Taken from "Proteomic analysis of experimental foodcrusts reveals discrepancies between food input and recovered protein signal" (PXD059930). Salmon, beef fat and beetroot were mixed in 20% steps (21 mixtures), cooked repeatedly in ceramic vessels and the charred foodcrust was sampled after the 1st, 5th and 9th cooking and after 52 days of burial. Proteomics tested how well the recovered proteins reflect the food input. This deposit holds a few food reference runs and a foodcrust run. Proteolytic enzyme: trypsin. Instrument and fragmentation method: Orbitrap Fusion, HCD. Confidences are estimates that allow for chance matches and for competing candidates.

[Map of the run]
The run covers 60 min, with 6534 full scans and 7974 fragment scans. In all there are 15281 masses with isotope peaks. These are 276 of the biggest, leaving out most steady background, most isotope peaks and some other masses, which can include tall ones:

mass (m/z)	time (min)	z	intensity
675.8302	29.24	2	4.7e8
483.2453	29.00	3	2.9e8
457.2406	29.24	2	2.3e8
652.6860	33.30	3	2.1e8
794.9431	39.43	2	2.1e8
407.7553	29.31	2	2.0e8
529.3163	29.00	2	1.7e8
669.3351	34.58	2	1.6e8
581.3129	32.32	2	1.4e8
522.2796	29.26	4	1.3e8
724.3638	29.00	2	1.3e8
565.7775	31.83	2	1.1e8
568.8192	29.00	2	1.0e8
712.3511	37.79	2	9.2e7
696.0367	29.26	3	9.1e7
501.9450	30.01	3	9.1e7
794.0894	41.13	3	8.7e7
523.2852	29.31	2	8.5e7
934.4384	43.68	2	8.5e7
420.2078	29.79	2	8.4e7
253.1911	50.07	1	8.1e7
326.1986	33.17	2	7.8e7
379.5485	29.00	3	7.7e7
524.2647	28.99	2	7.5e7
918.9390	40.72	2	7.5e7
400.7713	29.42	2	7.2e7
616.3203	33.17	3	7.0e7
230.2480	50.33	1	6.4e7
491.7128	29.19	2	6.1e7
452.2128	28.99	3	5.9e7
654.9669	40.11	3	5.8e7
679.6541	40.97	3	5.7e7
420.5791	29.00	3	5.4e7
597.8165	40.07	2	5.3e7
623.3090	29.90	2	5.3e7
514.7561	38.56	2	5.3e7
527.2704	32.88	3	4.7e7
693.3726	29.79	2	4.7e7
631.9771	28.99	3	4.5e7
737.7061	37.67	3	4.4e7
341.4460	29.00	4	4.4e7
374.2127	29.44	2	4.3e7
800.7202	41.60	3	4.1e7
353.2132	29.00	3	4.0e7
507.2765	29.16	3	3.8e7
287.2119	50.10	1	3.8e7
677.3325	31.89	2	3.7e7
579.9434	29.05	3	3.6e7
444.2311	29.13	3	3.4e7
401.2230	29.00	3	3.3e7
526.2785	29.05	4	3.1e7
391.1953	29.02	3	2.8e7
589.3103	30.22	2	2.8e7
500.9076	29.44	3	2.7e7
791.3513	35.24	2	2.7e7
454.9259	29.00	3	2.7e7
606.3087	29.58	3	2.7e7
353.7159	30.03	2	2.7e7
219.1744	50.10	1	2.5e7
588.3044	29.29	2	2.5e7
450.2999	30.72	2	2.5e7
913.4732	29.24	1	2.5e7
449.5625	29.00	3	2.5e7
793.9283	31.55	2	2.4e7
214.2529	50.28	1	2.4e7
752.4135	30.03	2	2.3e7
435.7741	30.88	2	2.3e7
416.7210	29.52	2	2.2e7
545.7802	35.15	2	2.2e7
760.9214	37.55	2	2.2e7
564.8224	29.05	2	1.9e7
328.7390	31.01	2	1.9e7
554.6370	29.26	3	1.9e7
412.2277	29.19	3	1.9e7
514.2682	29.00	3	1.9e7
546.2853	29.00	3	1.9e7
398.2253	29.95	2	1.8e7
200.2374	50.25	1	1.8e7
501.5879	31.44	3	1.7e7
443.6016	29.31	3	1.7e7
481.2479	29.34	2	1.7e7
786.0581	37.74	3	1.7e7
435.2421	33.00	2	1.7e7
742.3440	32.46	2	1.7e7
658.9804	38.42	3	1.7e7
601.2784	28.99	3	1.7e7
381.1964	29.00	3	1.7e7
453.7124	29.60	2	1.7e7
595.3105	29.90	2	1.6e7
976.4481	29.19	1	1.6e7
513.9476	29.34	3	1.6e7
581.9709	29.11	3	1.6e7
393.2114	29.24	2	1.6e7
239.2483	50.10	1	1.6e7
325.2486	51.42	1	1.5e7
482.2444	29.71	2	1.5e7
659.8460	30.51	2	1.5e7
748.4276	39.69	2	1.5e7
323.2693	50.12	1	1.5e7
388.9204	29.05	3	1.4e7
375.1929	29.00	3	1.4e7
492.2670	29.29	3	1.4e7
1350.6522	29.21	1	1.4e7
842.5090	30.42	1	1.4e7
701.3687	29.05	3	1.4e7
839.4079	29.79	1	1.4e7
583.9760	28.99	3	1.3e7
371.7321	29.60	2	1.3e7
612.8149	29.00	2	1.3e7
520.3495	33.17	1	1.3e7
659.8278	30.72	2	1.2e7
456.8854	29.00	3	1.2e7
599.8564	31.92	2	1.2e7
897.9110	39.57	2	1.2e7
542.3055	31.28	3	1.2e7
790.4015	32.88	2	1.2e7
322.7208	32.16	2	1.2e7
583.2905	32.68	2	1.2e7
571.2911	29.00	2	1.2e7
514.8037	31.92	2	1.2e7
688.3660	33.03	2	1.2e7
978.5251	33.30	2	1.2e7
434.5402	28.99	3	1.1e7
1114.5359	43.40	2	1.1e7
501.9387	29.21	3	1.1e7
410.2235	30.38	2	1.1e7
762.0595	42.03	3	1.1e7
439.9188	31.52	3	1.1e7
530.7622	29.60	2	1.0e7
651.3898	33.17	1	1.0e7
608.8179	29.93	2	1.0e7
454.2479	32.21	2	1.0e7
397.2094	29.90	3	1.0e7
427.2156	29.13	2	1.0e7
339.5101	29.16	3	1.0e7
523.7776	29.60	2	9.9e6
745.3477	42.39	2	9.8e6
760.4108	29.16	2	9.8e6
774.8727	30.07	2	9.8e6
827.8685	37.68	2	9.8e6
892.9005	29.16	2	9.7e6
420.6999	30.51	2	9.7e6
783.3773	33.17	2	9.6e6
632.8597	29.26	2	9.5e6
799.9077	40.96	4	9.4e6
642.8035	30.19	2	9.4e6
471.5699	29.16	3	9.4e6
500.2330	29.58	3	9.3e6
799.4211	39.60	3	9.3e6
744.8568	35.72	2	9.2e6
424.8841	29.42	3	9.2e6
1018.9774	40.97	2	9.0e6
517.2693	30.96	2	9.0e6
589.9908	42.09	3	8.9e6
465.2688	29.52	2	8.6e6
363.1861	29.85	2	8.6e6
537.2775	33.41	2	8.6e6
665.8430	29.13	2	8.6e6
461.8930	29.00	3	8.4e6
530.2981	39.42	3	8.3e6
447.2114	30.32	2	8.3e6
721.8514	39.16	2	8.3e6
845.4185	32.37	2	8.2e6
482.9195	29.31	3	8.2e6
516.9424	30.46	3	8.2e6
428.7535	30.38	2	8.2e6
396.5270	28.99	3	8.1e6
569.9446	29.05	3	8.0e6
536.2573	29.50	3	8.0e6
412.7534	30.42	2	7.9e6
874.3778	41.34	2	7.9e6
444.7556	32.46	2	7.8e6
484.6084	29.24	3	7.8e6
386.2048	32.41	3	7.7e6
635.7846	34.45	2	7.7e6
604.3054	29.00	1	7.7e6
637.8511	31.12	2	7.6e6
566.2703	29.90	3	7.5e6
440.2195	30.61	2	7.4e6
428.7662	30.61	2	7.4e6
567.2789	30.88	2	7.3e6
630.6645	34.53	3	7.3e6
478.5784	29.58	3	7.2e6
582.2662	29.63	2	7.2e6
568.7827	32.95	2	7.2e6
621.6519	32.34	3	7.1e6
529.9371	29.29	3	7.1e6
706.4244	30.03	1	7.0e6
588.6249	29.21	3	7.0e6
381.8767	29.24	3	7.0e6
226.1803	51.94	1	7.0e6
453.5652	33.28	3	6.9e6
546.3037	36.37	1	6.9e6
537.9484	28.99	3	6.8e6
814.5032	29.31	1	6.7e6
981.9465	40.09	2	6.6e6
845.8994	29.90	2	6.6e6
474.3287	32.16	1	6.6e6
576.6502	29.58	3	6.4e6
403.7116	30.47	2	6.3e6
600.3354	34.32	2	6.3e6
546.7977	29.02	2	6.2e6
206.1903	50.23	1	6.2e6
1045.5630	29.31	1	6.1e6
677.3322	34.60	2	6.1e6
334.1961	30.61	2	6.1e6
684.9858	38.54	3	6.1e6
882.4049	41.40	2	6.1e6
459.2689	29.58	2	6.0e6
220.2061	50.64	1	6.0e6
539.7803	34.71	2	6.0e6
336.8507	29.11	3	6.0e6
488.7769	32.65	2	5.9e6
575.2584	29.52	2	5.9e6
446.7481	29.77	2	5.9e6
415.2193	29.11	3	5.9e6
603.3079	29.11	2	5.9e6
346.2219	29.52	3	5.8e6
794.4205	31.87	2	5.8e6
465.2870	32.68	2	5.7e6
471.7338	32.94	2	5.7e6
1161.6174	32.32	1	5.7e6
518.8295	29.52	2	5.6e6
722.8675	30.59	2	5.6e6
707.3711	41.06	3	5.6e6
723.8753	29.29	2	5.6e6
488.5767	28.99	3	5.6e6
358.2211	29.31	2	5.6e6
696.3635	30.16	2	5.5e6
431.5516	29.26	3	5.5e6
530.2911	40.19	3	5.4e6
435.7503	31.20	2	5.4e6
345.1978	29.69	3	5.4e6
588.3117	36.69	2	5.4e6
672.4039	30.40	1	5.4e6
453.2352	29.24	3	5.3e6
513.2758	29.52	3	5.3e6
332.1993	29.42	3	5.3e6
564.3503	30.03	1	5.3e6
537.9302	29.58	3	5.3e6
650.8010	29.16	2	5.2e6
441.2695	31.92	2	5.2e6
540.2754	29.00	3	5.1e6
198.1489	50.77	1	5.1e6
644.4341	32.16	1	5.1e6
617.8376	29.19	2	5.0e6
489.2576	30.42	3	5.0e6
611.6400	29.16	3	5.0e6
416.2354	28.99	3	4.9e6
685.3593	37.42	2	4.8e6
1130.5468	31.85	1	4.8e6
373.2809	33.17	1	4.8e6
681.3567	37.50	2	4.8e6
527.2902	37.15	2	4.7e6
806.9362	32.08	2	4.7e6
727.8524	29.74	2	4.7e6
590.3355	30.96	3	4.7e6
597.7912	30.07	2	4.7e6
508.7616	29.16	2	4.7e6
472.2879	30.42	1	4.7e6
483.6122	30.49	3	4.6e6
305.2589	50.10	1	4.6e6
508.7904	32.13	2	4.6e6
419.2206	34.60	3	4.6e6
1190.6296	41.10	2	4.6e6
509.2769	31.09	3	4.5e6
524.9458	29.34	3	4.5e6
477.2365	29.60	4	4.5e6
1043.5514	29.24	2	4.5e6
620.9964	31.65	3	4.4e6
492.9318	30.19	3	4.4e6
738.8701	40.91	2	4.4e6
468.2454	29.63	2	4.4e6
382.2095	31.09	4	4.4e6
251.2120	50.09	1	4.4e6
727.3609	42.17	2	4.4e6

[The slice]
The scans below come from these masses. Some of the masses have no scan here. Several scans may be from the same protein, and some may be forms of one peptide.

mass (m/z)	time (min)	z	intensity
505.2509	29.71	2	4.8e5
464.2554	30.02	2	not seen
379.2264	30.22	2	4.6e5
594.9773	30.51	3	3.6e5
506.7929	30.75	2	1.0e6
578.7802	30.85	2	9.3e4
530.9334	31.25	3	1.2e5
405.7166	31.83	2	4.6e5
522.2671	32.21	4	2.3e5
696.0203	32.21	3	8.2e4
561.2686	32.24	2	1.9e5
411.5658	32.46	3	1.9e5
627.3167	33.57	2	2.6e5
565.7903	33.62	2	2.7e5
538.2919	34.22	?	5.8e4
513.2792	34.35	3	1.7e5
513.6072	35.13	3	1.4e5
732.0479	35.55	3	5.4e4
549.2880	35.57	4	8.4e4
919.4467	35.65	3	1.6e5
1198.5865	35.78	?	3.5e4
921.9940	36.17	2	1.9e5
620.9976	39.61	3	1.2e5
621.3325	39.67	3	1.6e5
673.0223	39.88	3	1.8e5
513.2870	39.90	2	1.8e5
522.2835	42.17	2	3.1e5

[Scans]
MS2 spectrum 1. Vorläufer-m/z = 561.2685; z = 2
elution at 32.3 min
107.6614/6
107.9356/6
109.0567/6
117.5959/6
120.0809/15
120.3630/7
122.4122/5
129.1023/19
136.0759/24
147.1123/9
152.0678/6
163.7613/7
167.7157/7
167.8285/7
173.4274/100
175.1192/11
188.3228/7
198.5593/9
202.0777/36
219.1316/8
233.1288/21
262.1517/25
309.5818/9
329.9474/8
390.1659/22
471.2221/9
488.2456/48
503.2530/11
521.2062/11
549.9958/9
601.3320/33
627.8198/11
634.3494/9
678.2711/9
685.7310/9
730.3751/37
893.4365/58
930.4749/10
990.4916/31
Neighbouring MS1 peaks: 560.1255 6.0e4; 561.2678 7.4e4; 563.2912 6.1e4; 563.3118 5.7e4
Candidates: {"MPYEIPESR": 0.99}
From: Titin isoform X1 (ttn.2, A0A1S3PNJ9, Salmo salar)
Peak identities:
mz,ion
893.44,y7
488.25,y4
730.38,y6
601.33,y5
990.49,y8
262.15,y2
136.08,imm(Y)
390.17,PYE internal
175.12,y1
521.21,b4
503.25,PYEI internal
471.22,y4-NH3

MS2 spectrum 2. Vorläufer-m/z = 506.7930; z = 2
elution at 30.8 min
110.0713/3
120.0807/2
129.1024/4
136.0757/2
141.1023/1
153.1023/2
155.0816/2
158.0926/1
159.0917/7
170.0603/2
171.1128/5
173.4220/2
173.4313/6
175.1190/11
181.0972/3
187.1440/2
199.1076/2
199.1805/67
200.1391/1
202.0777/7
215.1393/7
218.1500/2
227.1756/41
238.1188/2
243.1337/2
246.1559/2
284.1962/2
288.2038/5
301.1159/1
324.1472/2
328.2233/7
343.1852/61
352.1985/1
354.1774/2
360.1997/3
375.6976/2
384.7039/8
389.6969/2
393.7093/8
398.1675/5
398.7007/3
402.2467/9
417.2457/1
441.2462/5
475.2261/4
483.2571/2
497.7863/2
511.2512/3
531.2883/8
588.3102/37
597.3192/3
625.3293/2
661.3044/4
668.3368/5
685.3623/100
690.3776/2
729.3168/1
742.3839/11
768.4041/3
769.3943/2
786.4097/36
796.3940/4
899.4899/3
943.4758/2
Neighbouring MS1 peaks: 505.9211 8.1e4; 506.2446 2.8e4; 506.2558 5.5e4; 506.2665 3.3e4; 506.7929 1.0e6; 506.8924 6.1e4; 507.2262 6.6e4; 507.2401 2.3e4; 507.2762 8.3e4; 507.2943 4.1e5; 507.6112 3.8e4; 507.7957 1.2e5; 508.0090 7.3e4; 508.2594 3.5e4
Candidates: {"LLTPGENIR": 0.99}
From: Titin isoform X1 (ttn.2, A0A1S3PNJ9, Salmo salar)
Peak identities:
mz,ion
685.36,y6
199.18,a2
343.19,y6++
227.18,b2
588.31,y5
786.41,y7
175.12,y1
402.25,y3
531.29,y4
393.71,y7++
384.70,y7-H2O++
215.14,LT internal
328.22,b3
668.34,y6-NH3
441.25,y8-H2O++
398.17,PGEN internal
288.20,y2
171.11,TP-CO internal
181.10,TP-H2O internal
899.49,y8
511.25,PGENI internal
768.40,y7-H2O
199.11,TP internal
497.79,parent-H2O++
187.14,LT-CO internal
155.08,PG internal
301.12,GEN internal
158.09,y1-NH3

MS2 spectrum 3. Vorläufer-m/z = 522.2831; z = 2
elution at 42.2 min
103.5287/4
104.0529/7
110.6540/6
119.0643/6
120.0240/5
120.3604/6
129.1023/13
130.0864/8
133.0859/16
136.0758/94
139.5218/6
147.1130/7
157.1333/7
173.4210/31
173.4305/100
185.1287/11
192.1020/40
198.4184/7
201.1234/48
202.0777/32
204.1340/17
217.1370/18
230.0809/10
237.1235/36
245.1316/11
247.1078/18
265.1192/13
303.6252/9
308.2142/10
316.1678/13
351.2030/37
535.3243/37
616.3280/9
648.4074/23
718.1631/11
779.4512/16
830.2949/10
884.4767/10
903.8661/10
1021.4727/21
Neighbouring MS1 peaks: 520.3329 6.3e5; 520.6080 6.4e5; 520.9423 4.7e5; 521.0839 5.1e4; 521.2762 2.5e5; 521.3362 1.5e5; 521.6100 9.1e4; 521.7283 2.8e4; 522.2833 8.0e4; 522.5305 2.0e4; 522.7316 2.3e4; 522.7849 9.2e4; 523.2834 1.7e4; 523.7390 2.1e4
Candidates: {"YTMIALFGK": 0.99}
From: Titin isoform X1 (ttn.2, A0A1S3PNJ9, Salmo salar)
Peak identities:
mz,ion
136.08,imm(Y)
351.20,y3
535.32,y5
237.12,a2
648.41,y6
247.11,b2-H2O
204.13,y2
779.45,y7
316.17,MIA internal
265.12,b2
129.10,y1-H2O
130.09,y1-NH3
147.11,y1
104.05,imm(M)

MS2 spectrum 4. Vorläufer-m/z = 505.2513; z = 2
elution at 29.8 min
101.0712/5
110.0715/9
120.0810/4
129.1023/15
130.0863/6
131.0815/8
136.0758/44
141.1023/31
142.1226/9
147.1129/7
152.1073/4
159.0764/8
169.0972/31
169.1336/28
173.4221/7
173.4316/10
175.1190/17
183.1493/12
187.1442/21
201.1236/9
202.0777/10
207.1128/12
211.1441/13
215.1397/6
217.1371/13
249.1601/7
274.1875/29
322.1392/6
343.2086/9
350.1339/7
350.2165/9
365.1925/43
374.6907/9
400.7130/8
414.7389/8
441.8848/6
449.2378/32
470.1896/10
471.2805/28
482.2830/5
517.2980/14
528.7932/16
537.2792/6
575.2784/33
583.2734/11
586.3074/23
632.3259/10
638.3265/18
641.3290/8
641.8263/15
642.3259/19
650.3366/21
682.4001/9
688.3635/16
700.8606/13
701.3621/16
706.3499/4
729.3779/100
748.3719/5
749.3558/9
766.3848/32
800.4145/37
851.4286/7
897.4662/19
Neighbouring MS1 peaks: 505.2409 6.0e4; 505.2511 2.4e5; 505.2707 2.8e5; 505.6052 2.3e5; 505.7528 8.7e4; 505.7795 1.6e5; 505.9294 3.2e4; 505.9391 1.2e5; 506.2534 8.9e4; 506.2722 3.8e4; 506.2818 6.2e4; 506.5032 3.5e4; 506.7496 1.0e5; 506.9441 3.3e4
Candidates: {"SAYIGEDVR": 0.95}
From: Titin isoform X1 (ttn.2, A0A1S3PNJ9, Salmo salar)
Peak identities:
mz,ion
136.08,imm(Y)
575.28,y5
274.19,y2
175.12,y1
688.36,y6
159.08,b2
131.08,a2
851.43,y7
322.14,b3
Likely also present: IPAPDEQLK, 2+, precursor 505.78. Ions: y1 147.11, b2 211.14, y4 517.30, y5 632.33, y6 729.38, y7 800.41, y8 897.47

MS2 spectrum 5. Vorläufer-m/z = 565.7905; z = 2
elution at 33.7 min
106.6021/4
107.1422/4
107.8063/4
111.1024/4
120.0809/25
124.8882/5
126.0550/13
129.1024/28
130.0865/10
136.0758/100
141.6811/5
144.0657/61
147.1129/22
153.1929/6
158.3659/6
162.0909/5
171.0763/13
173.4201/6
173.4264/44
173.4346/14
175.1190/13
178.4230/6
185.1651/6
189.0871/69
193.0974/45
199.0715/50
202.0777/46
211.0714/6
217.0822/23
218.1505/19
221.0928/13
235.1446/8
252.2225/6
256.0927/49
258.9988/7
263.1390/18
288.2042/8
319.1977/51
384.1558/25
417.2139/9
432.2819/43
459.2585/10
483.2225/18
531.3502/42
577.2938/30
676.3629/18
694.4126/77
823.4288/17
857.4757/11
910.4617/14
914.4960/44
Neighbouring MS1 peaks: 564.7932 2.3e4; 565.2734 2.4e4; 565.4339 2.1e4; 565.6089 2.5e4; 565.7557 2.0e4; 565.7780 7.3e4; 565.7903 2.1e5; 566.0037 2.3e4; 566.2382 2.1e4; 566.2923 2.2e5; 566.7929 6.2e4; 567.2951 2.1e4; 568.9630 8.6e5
Candidates: {"DTGYYVITAK": 0.99}
From: Titin isoform X1 (ttn.2, A0A1S3PNJ9, Salmo salar)
Peak identities:
mz,ion
136.08,imm(Y)
694.41,y6
189.09,a2
319.20,y3
199.07,b2-H2O
256.09,b3-H2O
193.10,GY-CO internal
914.50,y8
432.28,y4
531.35,y5
129.10,y1-H2O
384.16,GYY internal
217.08,b2
147.11,y1
218.15,y2
483.22,GYYV internal
263.14,YV internal
221.09,GY internal
857.48,y7
130.09,y1-NH3
235.14,YV-CO internal

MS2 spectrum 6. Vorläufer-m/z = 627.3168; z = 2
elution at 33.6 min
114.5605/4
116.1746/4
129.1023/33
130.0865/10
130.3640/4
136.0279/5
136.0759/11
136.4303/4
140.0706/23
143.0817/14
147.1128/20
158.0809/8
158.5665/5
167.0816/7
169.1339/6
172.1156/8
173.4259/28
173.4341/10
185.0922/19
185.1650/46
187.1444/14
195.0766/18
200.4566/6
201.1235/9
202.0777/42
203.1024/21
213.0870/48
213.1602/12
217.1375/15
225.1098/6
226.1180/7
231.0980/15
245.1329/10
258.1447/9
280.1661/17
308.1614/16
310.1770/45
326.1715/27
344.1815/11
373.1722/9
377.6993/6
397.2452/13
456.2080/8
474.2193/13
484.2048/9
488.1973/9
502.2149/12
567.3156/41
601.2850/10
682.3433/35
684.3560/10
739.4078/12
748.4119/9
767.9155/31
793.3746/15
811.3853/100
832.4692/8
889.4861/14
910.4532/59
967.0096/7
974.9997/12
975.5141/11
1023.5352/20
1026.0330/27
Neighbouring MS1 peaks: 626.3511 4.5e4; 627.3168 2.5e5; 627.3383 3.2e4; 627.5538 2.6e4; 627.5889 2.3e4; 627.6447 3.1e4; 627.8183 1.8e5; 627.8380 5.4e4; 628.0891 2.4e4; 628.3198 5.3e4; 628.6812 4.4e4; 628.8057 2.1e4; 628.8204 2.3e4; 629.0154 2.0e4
Candidates: {"ETLVEDSGLYK": 0.99}
From: Titin isoform X1 (ttn.2, A0A1S3PNJ9, Salmo salar)
Peak identities:
mz,ion
811.39,y7
910.45,y8
213.09,b2-H2O
185.17,LV-CO internal
310.18,y2
567.32,y5
682.34,y6
129.10,y1-H2O
326.17,b3-H2O
203.10,a2
147.11,y1
1023.54,y9
231.10,b2
793.37,y7-H2O
213.16,LV internal
344.18,b3
136.08,imm(Y)
130.09,y1-NH3
373.17,DSGL internal
258.14,SGL internal

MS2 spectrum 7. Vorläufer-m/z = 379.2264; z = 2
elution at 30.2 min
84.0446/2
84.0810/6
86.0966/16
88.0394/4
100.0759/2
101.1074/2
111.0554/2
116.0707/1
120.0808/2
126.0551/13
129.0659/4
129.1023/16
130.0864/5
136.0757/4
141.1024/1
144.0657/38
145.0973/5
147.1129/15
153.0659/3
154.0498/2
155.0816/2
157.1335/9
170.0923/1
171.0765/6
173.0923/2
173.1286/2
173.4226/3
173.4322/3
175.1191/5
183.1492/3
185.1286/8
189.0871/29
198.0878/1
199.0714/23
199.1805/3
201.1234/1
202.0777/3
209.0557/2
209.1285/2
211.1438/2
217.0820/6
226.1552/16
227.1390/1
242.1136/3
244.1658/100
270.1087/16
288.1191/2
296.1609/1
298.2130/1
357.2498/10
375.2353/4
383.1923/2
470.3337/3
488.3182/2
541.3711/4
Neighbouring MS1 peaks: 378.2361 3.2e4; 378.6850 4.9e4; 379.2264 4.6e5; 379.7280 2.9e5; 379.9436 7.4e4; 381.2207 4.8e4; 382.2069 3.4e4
Candidates: {"SEAIIPK": 0.98}
From: Titin isoform X1 (ttn.2, A0A1S3PNJ9, Salmo salar)
Peak identities:
mz,ion
244.17,y2
189.09,a2
199.07,b2-H2O
226.16,y2-H2O
129.10,y1-H2O
86.10,imm(L/I)
270.11,b3-H2O
147.11,y1
357.25,y3
157.13,AI-CO internal
185.13,AI internal
84.08,imm(K-NH3)
217.08,b2
130.09,y1-NH3
541.37,y5
470.33,y4
183.15,IP-CO internal
288.12,b3
211.14,IP internal
84.04,imm(E-H2O)
101.11,imm(K)
383.19,b4-H2O
298.21,AII internal
227.14,y2-NH3

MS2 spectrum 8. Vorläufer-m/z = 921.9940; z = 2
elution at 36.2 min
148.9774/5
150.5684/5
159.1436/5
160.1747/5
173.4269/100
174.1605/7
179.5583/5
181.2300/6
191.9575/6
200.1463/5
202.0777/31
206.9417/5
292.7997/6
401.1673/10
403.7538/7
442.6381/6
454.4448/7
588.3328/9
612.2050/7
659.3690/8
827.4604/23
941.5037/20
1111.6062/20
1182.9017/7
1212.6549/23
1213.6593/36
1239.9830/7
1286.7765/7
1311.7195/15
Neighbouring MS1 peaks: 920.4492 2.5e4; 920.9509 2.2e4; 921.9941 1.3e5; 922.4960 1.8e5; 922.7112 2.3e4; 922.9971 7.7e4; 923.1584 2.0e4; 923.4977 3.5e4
Candidates: {"LSTTEVTGLNPAAQEALK": 0.90}
From: Titin isoform X1 (ttn.2, A0A1S3PNJ9, Salmo salar)
Peak identities:
mz,ion
1212.65,y12
827.46,y8
1111.61,y11
941.50,y9
1311.72,y13
588.33,y5
659.37,y6

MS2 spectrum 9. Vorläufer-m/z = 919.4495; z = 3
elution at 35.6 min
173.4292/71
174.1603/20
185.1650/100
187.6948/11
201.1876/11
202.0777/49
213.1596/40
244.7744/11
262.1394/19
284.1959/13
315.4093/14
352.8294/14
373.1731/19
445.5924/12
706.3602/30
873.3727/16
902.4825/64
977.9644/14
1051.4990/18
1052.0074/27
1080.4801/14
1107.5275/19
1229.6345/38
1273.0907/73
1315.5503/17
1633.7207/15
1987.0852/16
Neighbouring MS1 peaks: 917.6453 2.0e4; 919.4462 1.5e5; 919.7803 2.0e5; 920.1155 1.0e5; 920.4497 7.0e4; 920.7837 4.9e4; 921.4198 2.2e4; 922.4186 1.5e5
Candidates: {"VIAENQFGLSDHSEPTEPVTTIEDK": 0.90}
From: Titin isoform X1 (ttn.2, A0A1S3PNJ9, Salmo salar)
Peak identities:
mz,ion
185.17,a2
902.48,y8
213.16,b2
1229.63,y11
706.36,y6
1052.01,y19++ 13C
262.14,y2
373.17,y3-H2O
1051.50,y19++
977.96,y18++
284.20,b3

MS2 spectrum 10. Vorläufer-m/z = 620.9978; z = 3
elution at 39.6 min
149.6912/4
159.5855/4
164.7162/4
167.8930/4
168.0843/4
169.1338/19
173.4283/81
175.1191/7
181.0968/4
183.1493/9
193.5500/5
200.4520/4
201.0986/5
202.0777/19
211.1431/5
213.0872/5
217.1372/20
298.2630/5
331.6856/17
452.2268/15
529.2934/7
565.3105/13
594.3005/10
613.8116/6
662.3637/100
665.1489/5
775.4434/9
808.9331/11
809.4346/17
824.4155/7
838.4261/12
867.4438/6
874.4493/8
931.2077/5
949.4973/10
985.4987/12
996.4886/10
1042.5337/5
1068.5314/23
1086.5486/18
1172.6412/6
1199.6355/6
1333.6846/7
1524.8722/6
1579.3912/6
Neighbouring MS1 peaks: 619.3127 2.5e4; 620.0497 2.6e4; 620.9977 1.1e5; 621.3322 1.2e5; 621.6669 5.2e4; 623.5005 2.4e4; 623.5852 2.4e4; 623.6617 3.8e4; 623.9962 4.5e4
Candidates: {"LMQRPPDFTLPLYNR": 0.99}
From: Titin isoform X1 (ttn.2, A0A1S3PNJ9, Salmo salar)
Peak identities:
mz,ion
662.36,y5
1068.53,b9-H2O
217.14,a2
1086.55,b9
809.43,y13++ 13C
331.69,y5++
452.23,y3
565.31,y4
838.43,b7
985.50,b8
808.93,y13++
183.15,LP-CO internal
775.44,y6
874.45,y14++
529.29,b4
175.12,y1
1199.64,b10
213.09,PD internal
211.14,LP internal

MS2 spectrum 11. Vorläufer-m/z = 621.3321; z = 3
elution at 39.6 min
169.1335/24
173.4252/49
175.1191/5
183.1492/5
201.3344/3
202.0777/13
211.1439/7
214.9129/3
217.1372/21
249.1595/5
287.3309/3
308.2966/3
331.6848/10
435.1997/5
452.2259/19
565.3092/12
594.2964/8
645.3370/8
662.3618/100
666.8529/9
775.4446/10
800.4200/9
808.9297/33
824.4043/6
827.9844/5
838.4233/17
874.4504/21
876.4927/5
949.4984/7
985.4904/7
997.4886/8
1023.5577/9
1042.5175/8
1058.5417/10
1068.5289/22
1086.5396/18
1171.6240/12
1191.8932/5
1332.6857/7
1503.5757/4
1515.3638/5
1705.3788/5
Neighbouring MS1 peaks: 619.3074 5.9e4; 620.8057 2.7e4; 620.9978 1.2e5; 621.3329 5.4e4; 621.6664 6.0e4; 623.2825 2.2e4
Candidates: {"LMQRPPDFTLPLYNR with an M+1 precursor": 0.99}
From: Titin isoform X1 (ttn.2, A0A1S3PNJ9, Salmo salar)
Peak identities:
mz,ion
662.36,y5
808.93,y13++
1068.53,b9-H2O
217.14,a2
874.45,y14++
452.23,y3
1086.54,b9
838.42,b7
565.31,y4
1058.54,a9
331.68,y5++
775.44,y6
1023.56,y8
800.42,y13-NH3++
666.85,y11++
645.34,y5-NH3
985.49,b8
1332.69,y11
211.14,LP internal
876.49,y7
435.20,y3-NH3
183.15,LP-CO internal
175.12,y1

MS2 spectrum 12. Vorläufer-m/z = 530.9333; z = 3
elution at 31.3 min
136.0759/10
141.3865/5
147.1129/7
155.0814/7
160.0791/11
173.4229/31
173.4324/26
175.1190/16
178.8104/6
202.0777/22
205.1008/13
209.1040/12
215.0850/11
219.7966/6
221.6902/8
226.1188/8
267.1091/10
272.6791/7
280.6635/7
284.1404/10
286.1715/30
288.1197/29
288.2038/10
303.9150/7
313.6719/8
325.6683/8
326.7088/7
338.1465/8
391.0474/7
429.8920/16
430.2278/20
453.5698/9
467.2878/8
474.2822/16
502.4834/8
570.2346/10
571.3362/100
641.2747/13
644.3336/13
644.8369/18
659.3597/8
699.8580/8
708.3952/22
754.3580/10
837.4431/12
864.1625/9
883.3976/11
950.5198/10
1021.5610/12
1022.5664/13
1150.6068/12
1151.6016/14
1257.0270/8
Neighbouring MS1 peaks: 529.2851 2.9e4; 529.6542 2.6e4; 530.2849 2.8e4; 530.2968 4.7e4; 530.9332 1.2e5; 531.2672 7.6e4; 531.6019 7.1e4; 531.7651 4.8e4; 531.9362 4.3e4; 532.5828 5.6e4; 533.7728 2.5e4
Candidates: {"MTAHEALEHPWLR": 0.99}
From: Titin isoform X1 (ttn.2, A0A1S3PNJ9, Salmo salar)
Peak identities:
mz,ion
571.34,y4
286.17,y4++
708.40,y5
430.23,y10+++ 13C
644.84,y10++ 13C
474.28,y3
429.89,y10+++
175.12,y1
1151.60,y9 13C
641.27,b6
644.33,y10++
205.10,a2
1022.57,y8 13C
1021.56,y8
837.44,y6
209.10,AH internal
1150.61,y9
883.40,b8
215.09,b2-H2O
267.11,HE internal
754.36,b7
288.20,y2
284.14,PW internal
570.23,b5
950.52,y7
453.57,y11+++
338.15,AHE internal

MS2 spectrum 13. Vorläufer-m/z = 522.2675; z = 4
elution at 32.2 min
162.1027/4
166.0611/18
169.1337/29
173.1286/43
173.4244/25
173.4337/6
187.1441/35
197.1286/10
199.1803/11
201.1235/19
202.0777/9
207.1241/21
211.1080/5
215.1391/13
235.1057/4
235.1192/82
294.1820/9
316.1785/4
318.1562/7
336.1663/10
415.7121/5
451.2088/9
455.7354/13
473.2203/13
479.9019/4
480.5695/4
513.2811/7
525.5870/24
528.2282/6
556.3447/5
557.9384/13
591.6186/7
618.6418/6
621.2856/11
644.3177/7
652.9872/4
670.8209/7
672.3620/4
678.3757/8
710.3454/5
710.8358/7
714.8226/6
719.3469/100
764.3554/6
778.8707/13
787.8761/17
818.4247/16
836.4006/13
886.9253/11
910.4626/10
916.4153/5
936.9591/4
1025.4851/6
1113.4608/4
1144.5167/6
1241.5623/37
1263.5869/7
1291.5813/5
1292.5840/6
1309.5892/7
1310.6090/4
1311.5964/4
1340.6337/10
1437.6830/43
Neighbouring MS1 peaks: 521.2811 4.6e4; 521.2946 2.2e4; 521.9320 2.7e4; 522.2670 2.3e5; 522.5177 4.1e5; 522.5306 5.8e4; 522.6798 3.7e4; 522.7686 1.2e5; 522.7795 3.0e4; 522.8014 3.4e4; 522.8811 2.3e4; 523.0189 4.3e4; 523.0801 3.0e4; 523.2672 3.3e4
Candidates: {"LTVTPHPVSEDTMRPMFK": 0.99}
From: Titin isoform X1 (ttn.2, A0A1S3PNJ9, Salmo salar)
Peak identities:
mz,ion
719.35,y12++
235.12,PH internal
173.13,TV-CO internal
1437.68,y12
1241.56,y10
187.14,a2
525.59,y13+++
207.12,PH-CO internal
201.12,TV internal
787.88,y13++
455.74,y7++
215.14,b2
836.40,y14++
778.87,y13-H2O++
557.94,y14+++
621.29,y10++
886.93,y15++
1340.63,y11
336.17,TPH internal
197.13,b2-H2O
910.46,y7
294.18,y2
678.38,y5
710.84,y12-NH3++
670.82,y11++
591.62,y15+++
318.16,TPH-H2O internal
1025.49,y8
528.23,PVSED internal
710.35,y12-H2O++
479.90,y12+++
316.18,b6-H2O++

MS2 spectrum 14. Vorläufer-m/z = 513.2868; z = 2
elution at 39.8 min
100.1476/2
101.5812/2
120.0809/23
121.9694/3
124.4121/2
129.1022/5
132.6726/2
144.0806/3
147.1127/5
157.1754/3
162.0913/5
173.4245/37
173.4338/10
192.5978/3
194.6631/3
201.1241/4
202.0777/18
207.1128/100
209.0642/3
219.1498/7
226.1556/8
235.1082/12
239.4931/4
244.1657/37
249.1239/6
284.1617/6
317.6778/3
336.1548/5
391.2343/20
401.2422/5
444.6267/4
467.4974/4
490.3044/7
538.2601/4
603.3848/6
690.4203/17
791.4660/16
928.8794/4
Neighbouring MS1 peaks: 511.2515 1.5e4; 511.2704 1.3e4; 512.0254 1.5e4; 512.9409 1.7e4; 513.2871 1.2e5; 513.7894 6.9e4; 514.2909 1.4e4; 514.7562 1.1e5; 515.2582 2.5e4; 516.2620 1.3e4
Candidates: {"SFTSLVFPK": 0.99}
From: Titin isoform X1 (ttn.2, A0A1S3PNJ9, Salmo salar)
Peak identities:
mz,ion
207.11,a2
244.17,y2
120.08,imm(F)
391.23,y3
690.42,y6
791.47,y7
235.11,b2
226.16,y2-H2O
490.30,y4
249.12,FT internal
603.38,y5
336.15,b3
129.10,y1-H2O
401.24,TSLV internal
147.11,y1
201.12,SL internal

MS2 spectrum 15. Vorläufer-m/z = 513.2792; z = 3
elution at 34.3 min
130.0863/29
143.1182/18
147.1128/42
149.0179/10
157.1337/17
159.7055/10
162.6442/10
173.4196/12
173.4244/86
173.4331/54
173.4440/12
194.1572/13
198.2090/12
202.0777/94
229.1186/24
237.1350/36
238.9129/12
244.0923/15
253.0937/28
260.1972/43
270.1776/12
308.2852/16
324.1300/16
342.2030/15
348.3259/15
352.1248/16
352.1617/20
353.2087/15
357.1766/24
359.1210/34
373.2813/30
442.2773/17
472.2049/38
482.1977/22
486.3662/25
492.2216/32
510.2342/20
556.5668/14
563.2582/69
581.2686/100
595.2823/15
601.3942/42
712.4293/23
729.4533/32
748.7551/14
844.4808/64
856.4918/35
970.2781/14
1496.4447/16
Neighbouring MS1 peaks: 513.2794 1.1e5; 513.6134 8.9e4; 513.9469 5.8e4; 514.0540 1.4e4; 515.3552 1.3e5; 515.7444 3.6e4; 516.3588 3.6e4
Candidates: {"VHDASALDQDLLIK": 0.99}
From: Titin isoform X1 (ttn.2, A0A1S3PNJ9, Salmo salar)
Peak identities:
mz,ion
581.27,b6
563.26,b6-H2O
844.48,y7
260.20,y2
147.11,y1
601.39,y5
472.20,LDQD internal
237.14,b2
359.12,DQD internal
492.22,b5-H2O
729.45,y6
373.28,y3
130.09,y1-NH3
253.09,HD internal
486.37,y4
357.18,LDQ internal
229.12,LD internal
712.43,y6-NH3
510.23,b5
352.16,b3
324.13,HDA internal
342.20,DLL internal
244.09,DQ internal

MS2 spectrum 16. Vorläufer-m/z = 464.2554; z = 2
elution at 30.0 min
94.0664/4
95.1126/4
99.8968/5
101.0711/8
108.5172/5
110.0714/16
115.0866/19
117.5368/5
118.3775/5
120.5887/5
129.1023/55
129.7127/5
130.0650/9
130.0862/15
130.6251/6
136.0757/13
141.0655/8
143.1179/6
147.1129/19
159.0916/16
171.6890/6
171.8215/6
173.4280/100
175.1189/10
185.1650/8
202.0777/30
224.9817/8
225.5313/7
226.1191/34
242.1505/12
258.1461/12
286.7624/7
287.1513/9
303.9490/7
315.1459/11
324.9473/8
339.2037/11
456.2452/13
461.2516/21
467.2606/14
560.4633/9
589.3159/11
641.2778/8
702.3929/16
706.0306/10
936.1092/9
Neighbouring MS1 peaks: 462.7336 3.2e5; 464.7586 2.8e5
Candidates: {"PQIQWQK": 0.95}
From: Titin isoform X1 (ttn.2, A0A1S3PNJ9, Salmo salar)
Peak identities:
mz,ion
129.10,y1-H2O
226.12,b2
461.25,y3
147.11,y1
702.39,y5
159.09,imm(W)
130.09,y1-NH3
467.26,b4
258.15,y2-NH3
339.20,b3
589.32,y4
101.07,imm(Q)

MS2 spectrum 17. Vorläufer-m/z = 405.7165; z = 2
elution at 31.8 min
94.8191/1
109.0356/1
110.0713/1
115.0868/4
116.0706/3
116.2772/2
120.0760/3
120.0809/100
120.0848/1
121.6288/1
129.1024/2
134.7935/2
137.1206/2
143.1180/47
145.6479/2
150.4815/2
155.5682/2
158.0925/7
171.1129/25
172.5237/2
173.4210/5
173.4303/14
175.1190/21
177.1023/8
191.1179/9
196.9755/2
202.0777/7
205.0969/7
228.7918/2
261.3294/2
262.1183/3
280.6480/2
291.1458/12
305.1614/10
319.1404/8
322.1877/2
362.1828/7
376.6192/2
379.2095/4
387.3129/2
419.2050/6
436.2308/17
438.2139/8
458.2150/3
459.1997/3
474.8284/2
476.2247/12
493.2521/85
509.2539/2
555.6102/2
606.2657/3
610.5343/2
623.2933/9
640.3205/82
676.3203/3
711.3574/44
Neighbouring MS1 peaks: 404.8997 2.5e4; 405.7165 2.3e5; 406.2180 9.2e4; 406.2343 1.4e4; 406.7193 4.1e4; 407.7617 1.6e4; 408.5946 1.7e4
Candidates: {"VAFGGGFR": 0.99}
From: Titin isoform X1 (ttn.2, A0A1S3PNJ9, Salmo salar)
Peak identities:
mz,ion
120.08,imm(F)
493.25,y5
640.32,y6
143.12,a2
711.36,y7
171.11,b2
175.12,y1
436.23,y4
476.22,y5-NH3
305.16,y2-NH3
623.29,y6-NH3
177.10,FG-CO internal
319.14,FGGG internal
362.18,y3-NH3
158.09,y1-NH3
205.10,FG internal
419.21,y4-NH3
379.21,y3
262.12,FGG internal
322.19,y2

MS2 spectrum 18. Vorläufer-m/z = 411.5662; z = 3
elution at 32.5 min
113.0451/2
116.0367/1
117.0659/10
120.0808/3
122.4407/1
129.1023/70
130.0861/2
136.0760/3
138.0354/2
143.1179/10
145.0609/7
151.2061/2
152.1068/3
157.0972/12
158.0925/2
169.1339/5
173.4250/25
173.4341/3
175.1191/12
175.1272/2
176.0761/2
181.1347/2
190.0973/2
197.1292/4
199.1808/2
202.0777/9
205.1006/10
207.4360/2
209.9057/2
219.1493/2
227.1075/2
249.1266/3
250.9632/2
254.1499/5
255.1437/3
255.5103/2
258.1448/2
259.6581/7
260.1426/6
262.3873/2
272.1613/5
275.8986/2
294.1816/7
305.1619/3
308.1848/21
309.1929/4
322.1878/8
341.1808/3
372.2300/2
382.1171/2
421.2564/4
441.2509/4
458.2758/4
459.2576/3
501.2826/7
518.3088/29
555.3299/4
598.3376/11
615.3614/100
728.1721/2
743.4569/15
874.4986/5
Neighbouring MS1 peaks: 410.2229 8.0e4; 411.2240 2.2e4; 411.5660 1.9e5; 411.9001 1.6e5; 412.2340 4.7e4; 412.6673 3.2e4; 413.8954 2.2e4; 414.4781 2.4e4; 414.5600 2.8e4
Candidates: {"SGLTMKPPVFR": 0.99}
From: Titin isoform X1 (ttn.2, A0A1S3PNJ9, Salmo salar)
Peak identities:
mz,ion
615.36,y5
518.31,y4
308.18,y5++
743.46,y6
175.12,y1
598.34,y5-NH3
117.07,a2
322.19,y2
259.66,y4++
145.06,b2
501.28,y4-NH3
294.18,PPV internal
260.14,MK internal
254.15,GLT-H2O internal
169.13,PV-CO internal
272.16,GLT internal
874.50,y7
421.26,y3
441.25,PPVF internal
197.13,PV internal
341.18,b4-H2O
120.08,imm(F)
305.16,y2-NH3
258.14,b3
372.23,y6++
158.09,y1-NH3

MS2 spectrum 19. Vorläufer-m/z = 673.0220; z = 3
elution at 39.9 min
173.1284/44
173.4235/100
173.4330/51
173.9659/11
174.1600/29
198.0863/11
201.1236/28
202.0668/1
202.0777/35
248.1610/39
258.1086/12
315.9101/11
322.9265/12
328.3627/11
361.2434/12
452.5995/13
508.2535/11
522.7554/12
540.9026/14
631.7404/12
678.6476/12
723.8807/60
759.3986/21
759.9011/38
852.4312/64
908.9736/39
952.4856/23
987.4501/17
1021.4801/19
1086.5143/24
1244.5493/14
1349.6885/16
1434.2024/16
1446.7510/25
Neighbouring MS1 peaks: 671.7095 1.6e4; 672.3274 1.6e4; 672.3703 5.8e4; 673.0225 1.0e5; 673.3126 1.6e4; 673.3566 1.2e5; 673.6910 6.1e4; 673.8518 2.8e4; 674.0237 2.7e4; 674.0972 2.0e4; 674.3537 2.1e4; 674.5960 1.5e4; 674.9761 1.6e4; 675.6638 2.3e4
Candidates: {"LSLGEAPSLKEDMADVITK": 0.99}
From: Titin isoform X1 (ttn.2, A0A1S3PNJ9, Salmo salar)
Peak identities:
mz,ion
852.43,y16++
723.88,y13++
173.13,a2
908.97,y17++
248.16,y2
201.12,b2
1446.75,y13
952.49,y18++
759.40,y14++
1021.48,y9
1349.69,y12
361.24,y3
258.11,GEA internal

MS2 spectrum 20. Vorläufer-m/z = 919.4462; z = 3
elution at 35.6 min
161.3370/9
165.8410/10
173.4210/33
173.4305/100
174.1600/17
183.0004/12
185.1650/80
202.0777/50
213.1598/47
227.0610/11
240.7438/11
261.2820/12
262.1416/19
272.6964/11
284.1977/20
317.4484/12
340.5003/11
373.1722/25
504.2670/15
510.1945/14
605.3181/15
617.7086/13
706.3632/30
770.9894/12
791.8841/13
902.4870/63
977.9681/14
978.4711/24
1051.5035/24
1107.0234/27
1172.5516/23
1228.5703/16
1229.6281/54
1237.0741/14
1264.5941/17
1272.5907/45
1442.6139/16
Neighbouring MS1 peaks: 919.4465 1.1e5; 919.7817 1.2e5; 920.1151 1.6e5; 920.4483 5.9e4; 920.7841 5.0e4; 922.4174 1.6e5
The same precursor as scan 9 and at about the same time. Shared peaks include that scan's b2, b3, y2, y6, y8, y11, y18++ and y19++.
Candidates: {"VIAENQFGLSDHSEPTEPVTTIEDK": 0.99}
From: Titin isoform X1 (ttn.2, A0A1S3PNJ9, Salmo salar)
Peak identities:
mz,ion
185.17,a2
902.49,y8
1229.63,y11
213.16,b2
1272.59,y23++
706.36,y6
1107.02,y20-NH3++
373.17,y3-H2O
978.47,y18++ 13C
1051.50,y19++
1172.55,y21++
284.20,b3
262.14,y2
1228.57,y22-NH3++
504.27,y4
605.32,y5
1237.07,y22++
977.97,y18++
791.88,y14++

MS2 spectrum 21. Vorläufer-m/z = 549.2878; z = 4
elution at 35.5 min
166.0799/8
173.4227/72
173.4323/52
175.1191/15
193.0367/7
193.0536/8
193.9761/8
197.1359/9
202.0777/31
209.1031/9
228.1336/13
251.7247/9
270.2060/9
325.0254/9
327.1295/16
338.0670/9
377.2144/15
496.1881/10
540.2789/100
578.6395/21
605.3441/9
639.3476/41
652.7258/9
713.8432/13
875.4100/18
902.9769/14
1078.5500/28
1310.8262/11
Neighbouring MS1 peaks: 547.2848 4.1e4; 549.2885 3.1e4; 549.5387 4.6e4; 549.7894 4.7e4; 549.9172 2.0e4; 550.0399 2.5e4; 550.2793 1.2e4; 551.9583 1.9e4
Candidates: {"LNYAHFEIKPDNIVYTTR": 0.90}
From: Titin isoform X1 (ttn.2, A0A1S3PNJ9, Salmo salar)
Peak identities:
mz,ion
540.28,y4
639.35,y5
1078.55,y9
875.41,b7
327.13,PDN internal
175.12,y1
377.21,y3
228.13,b2
209.10,AH internal

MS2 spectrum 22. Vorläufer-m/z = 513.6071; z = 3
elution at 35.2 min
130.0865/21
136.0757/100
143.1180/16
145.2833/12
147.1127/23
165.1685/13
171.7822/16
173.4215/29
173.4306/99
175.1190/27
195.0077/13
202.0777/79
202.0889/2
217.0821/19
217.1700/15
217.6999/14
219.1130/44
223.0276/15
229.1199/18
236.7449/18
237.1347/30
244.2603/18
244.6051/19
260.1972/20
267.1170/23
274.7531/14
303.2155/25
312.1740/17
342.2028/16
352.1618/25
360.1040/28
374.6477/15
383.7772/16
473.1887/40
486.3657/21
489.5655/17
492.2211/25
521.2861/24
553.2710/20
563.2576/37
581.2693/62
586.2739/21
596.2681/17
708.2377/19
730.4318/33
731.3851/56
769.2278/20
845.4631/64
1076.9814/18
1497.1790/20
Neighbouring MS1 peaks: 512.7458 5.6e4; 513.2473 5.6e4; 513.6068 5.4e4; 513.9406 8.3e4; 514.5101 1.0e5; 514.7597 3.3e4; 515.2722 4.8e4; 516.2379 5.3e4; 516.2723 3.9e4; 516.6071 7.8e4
Candidates: {"VHDASALDEDLLIK": 0.99}
From: Titin isoform X1 (ttn.2, A0A1S3PNJ9, Salmo salar) (or a close relative)
Peak identities:
mz,ion
845.46,y7
581.27,b6
473.19,LDED internal
563.26,b6-H2O
730.43,y6
237.13,b2
360.10,DED internal
492.22,b5-H2O
352.16,b3
147.11,y1
130.09,y1-NH3
486.37,y4
260.20,y2
553.27,a6
342.20,DLL internal

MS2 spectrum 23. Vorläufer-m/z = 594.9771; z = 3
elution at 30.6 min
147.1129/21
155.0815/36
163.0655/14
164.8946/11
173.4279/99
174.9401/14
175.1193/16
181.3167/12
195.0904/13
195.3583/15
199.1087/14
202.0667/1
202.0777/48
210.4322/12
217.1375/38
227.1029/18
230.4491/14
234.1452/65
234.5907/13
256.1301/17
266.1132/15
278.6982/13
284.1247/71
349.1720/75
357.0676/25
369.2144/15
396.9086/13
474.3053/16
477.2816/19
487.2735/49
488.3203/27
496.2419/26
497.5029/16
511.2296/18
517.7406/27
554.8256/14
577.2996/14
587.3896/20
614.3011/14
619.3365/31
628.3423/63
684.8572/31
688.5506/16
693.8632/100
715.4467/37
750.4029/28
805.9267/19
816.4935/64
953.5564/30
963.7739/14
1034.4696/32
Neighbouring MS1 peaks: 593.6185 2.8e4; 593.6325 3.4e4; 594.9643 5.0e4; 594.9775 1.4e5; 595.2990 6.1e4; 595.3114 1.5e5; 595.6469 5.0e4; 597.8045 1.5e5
Candidates: {"GPEIMGSSAHTQVIVTR": 0.99}
From: Titin isoform X1 (ttn.2, A0A1S3PNJ9, Salmo salar)
Peak identities:
mz,ion
693.86,y13++
284.12,b3
816.49,y7
628.34,y12++
715.45,y6
155.08,b2
619.34,y12-H2O++
684.86,y13-H2O++
953.56,y8
750.40,y14++
488.32,y4
587.39,y5
477.28,y8++
805.93,y15-H2O++
227.10,PE internal
256.13,a3
175.12,y1
266.11,b3-H2O
199.11,PE-CO internal

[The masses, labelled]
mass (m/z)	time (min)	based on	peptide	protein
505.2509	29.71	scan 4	SAYIGEDVR	ttn.2
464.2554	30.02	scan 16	PQIQWQK	ttn.2
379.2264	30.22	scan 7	SEAIIPK	ttn.2
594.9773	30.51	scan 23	GPEIMGSSAHTQVIVTR	ttn.2
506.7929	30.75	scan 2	LLTPGENIR	ttn.2
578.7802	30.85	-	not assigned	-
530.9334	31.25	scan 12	MTAHEALEHPWLR	ttn.2
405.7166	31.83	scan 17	VAFGGGFR	ttn.2
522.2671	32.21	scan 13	LTVTPHPVSEDTMRPMFK	ttn.2
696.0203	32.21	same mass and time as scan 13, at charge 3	LTVTPHPVSEDTMRPMFK	ttn.2
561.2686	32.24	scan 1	MPYEIPESR	ttn.2
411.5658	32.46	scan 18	SGLTMKPPVFR	ttn.2
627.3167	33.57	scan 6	ETLVEDSGLYK	ttn.2
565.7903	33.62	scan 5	DTGYYVITAK	ttn.2
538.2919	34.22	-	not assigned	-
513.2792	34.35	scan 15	VHDASALDQDLLIK	ttn.2
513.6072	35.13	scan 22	VHDASALDEDLLIK	ttn.2 (or a close relative)
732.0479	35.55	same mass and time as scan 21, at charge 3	LNYAHFEIKPDNIVYTTR	ttn.2
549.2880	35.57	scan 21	LNYAHFEIKPDNIVYTTR	ttn.2
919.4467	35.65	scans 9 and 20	VIAENQFGLSDHSEPTEPVTTIEDK	ttn.2
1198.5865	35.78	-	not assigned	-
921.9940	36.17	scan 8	LSTTEVTGLNPAAQEALK	ttn.2
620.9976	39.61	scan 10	LMQRPPDFTLPLYNR	ttn.2
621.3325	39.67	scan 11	LMQRPPDFTLPLYNR with an M+1 precursor	ttn.2
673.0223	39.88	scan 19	LSLGEAPSLKEDMADVITK	ttn.2
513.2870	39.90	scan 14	SFTSLVFPK	ttn.2
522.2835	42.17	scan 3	YTMIALFGK	ttn.2

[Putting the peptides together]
- Scans 1, 2, 3, 4, 5, 6, 7, 8, 9, 10, 11, 12, 13, 14, 15, 16, 17, 18, 19, 20, 21, 22 and 23: 21 peptides of Titin isoform X1 (ttn.2, A0A1S3PNJ9, Salmo salar). These scans cover residues 28977-28995, 29364-29381, 29508-29540, 29546-29555, 29630-29638, 29645-29669, 29818-29835, 29850-29858, 29947-29959, 29996-30003, 30137-30160, 30230-30247, 30306-30316, 30368-30385 and 30422-30444 of its 31676 residues. 1 of the peptides could also come from a close relative.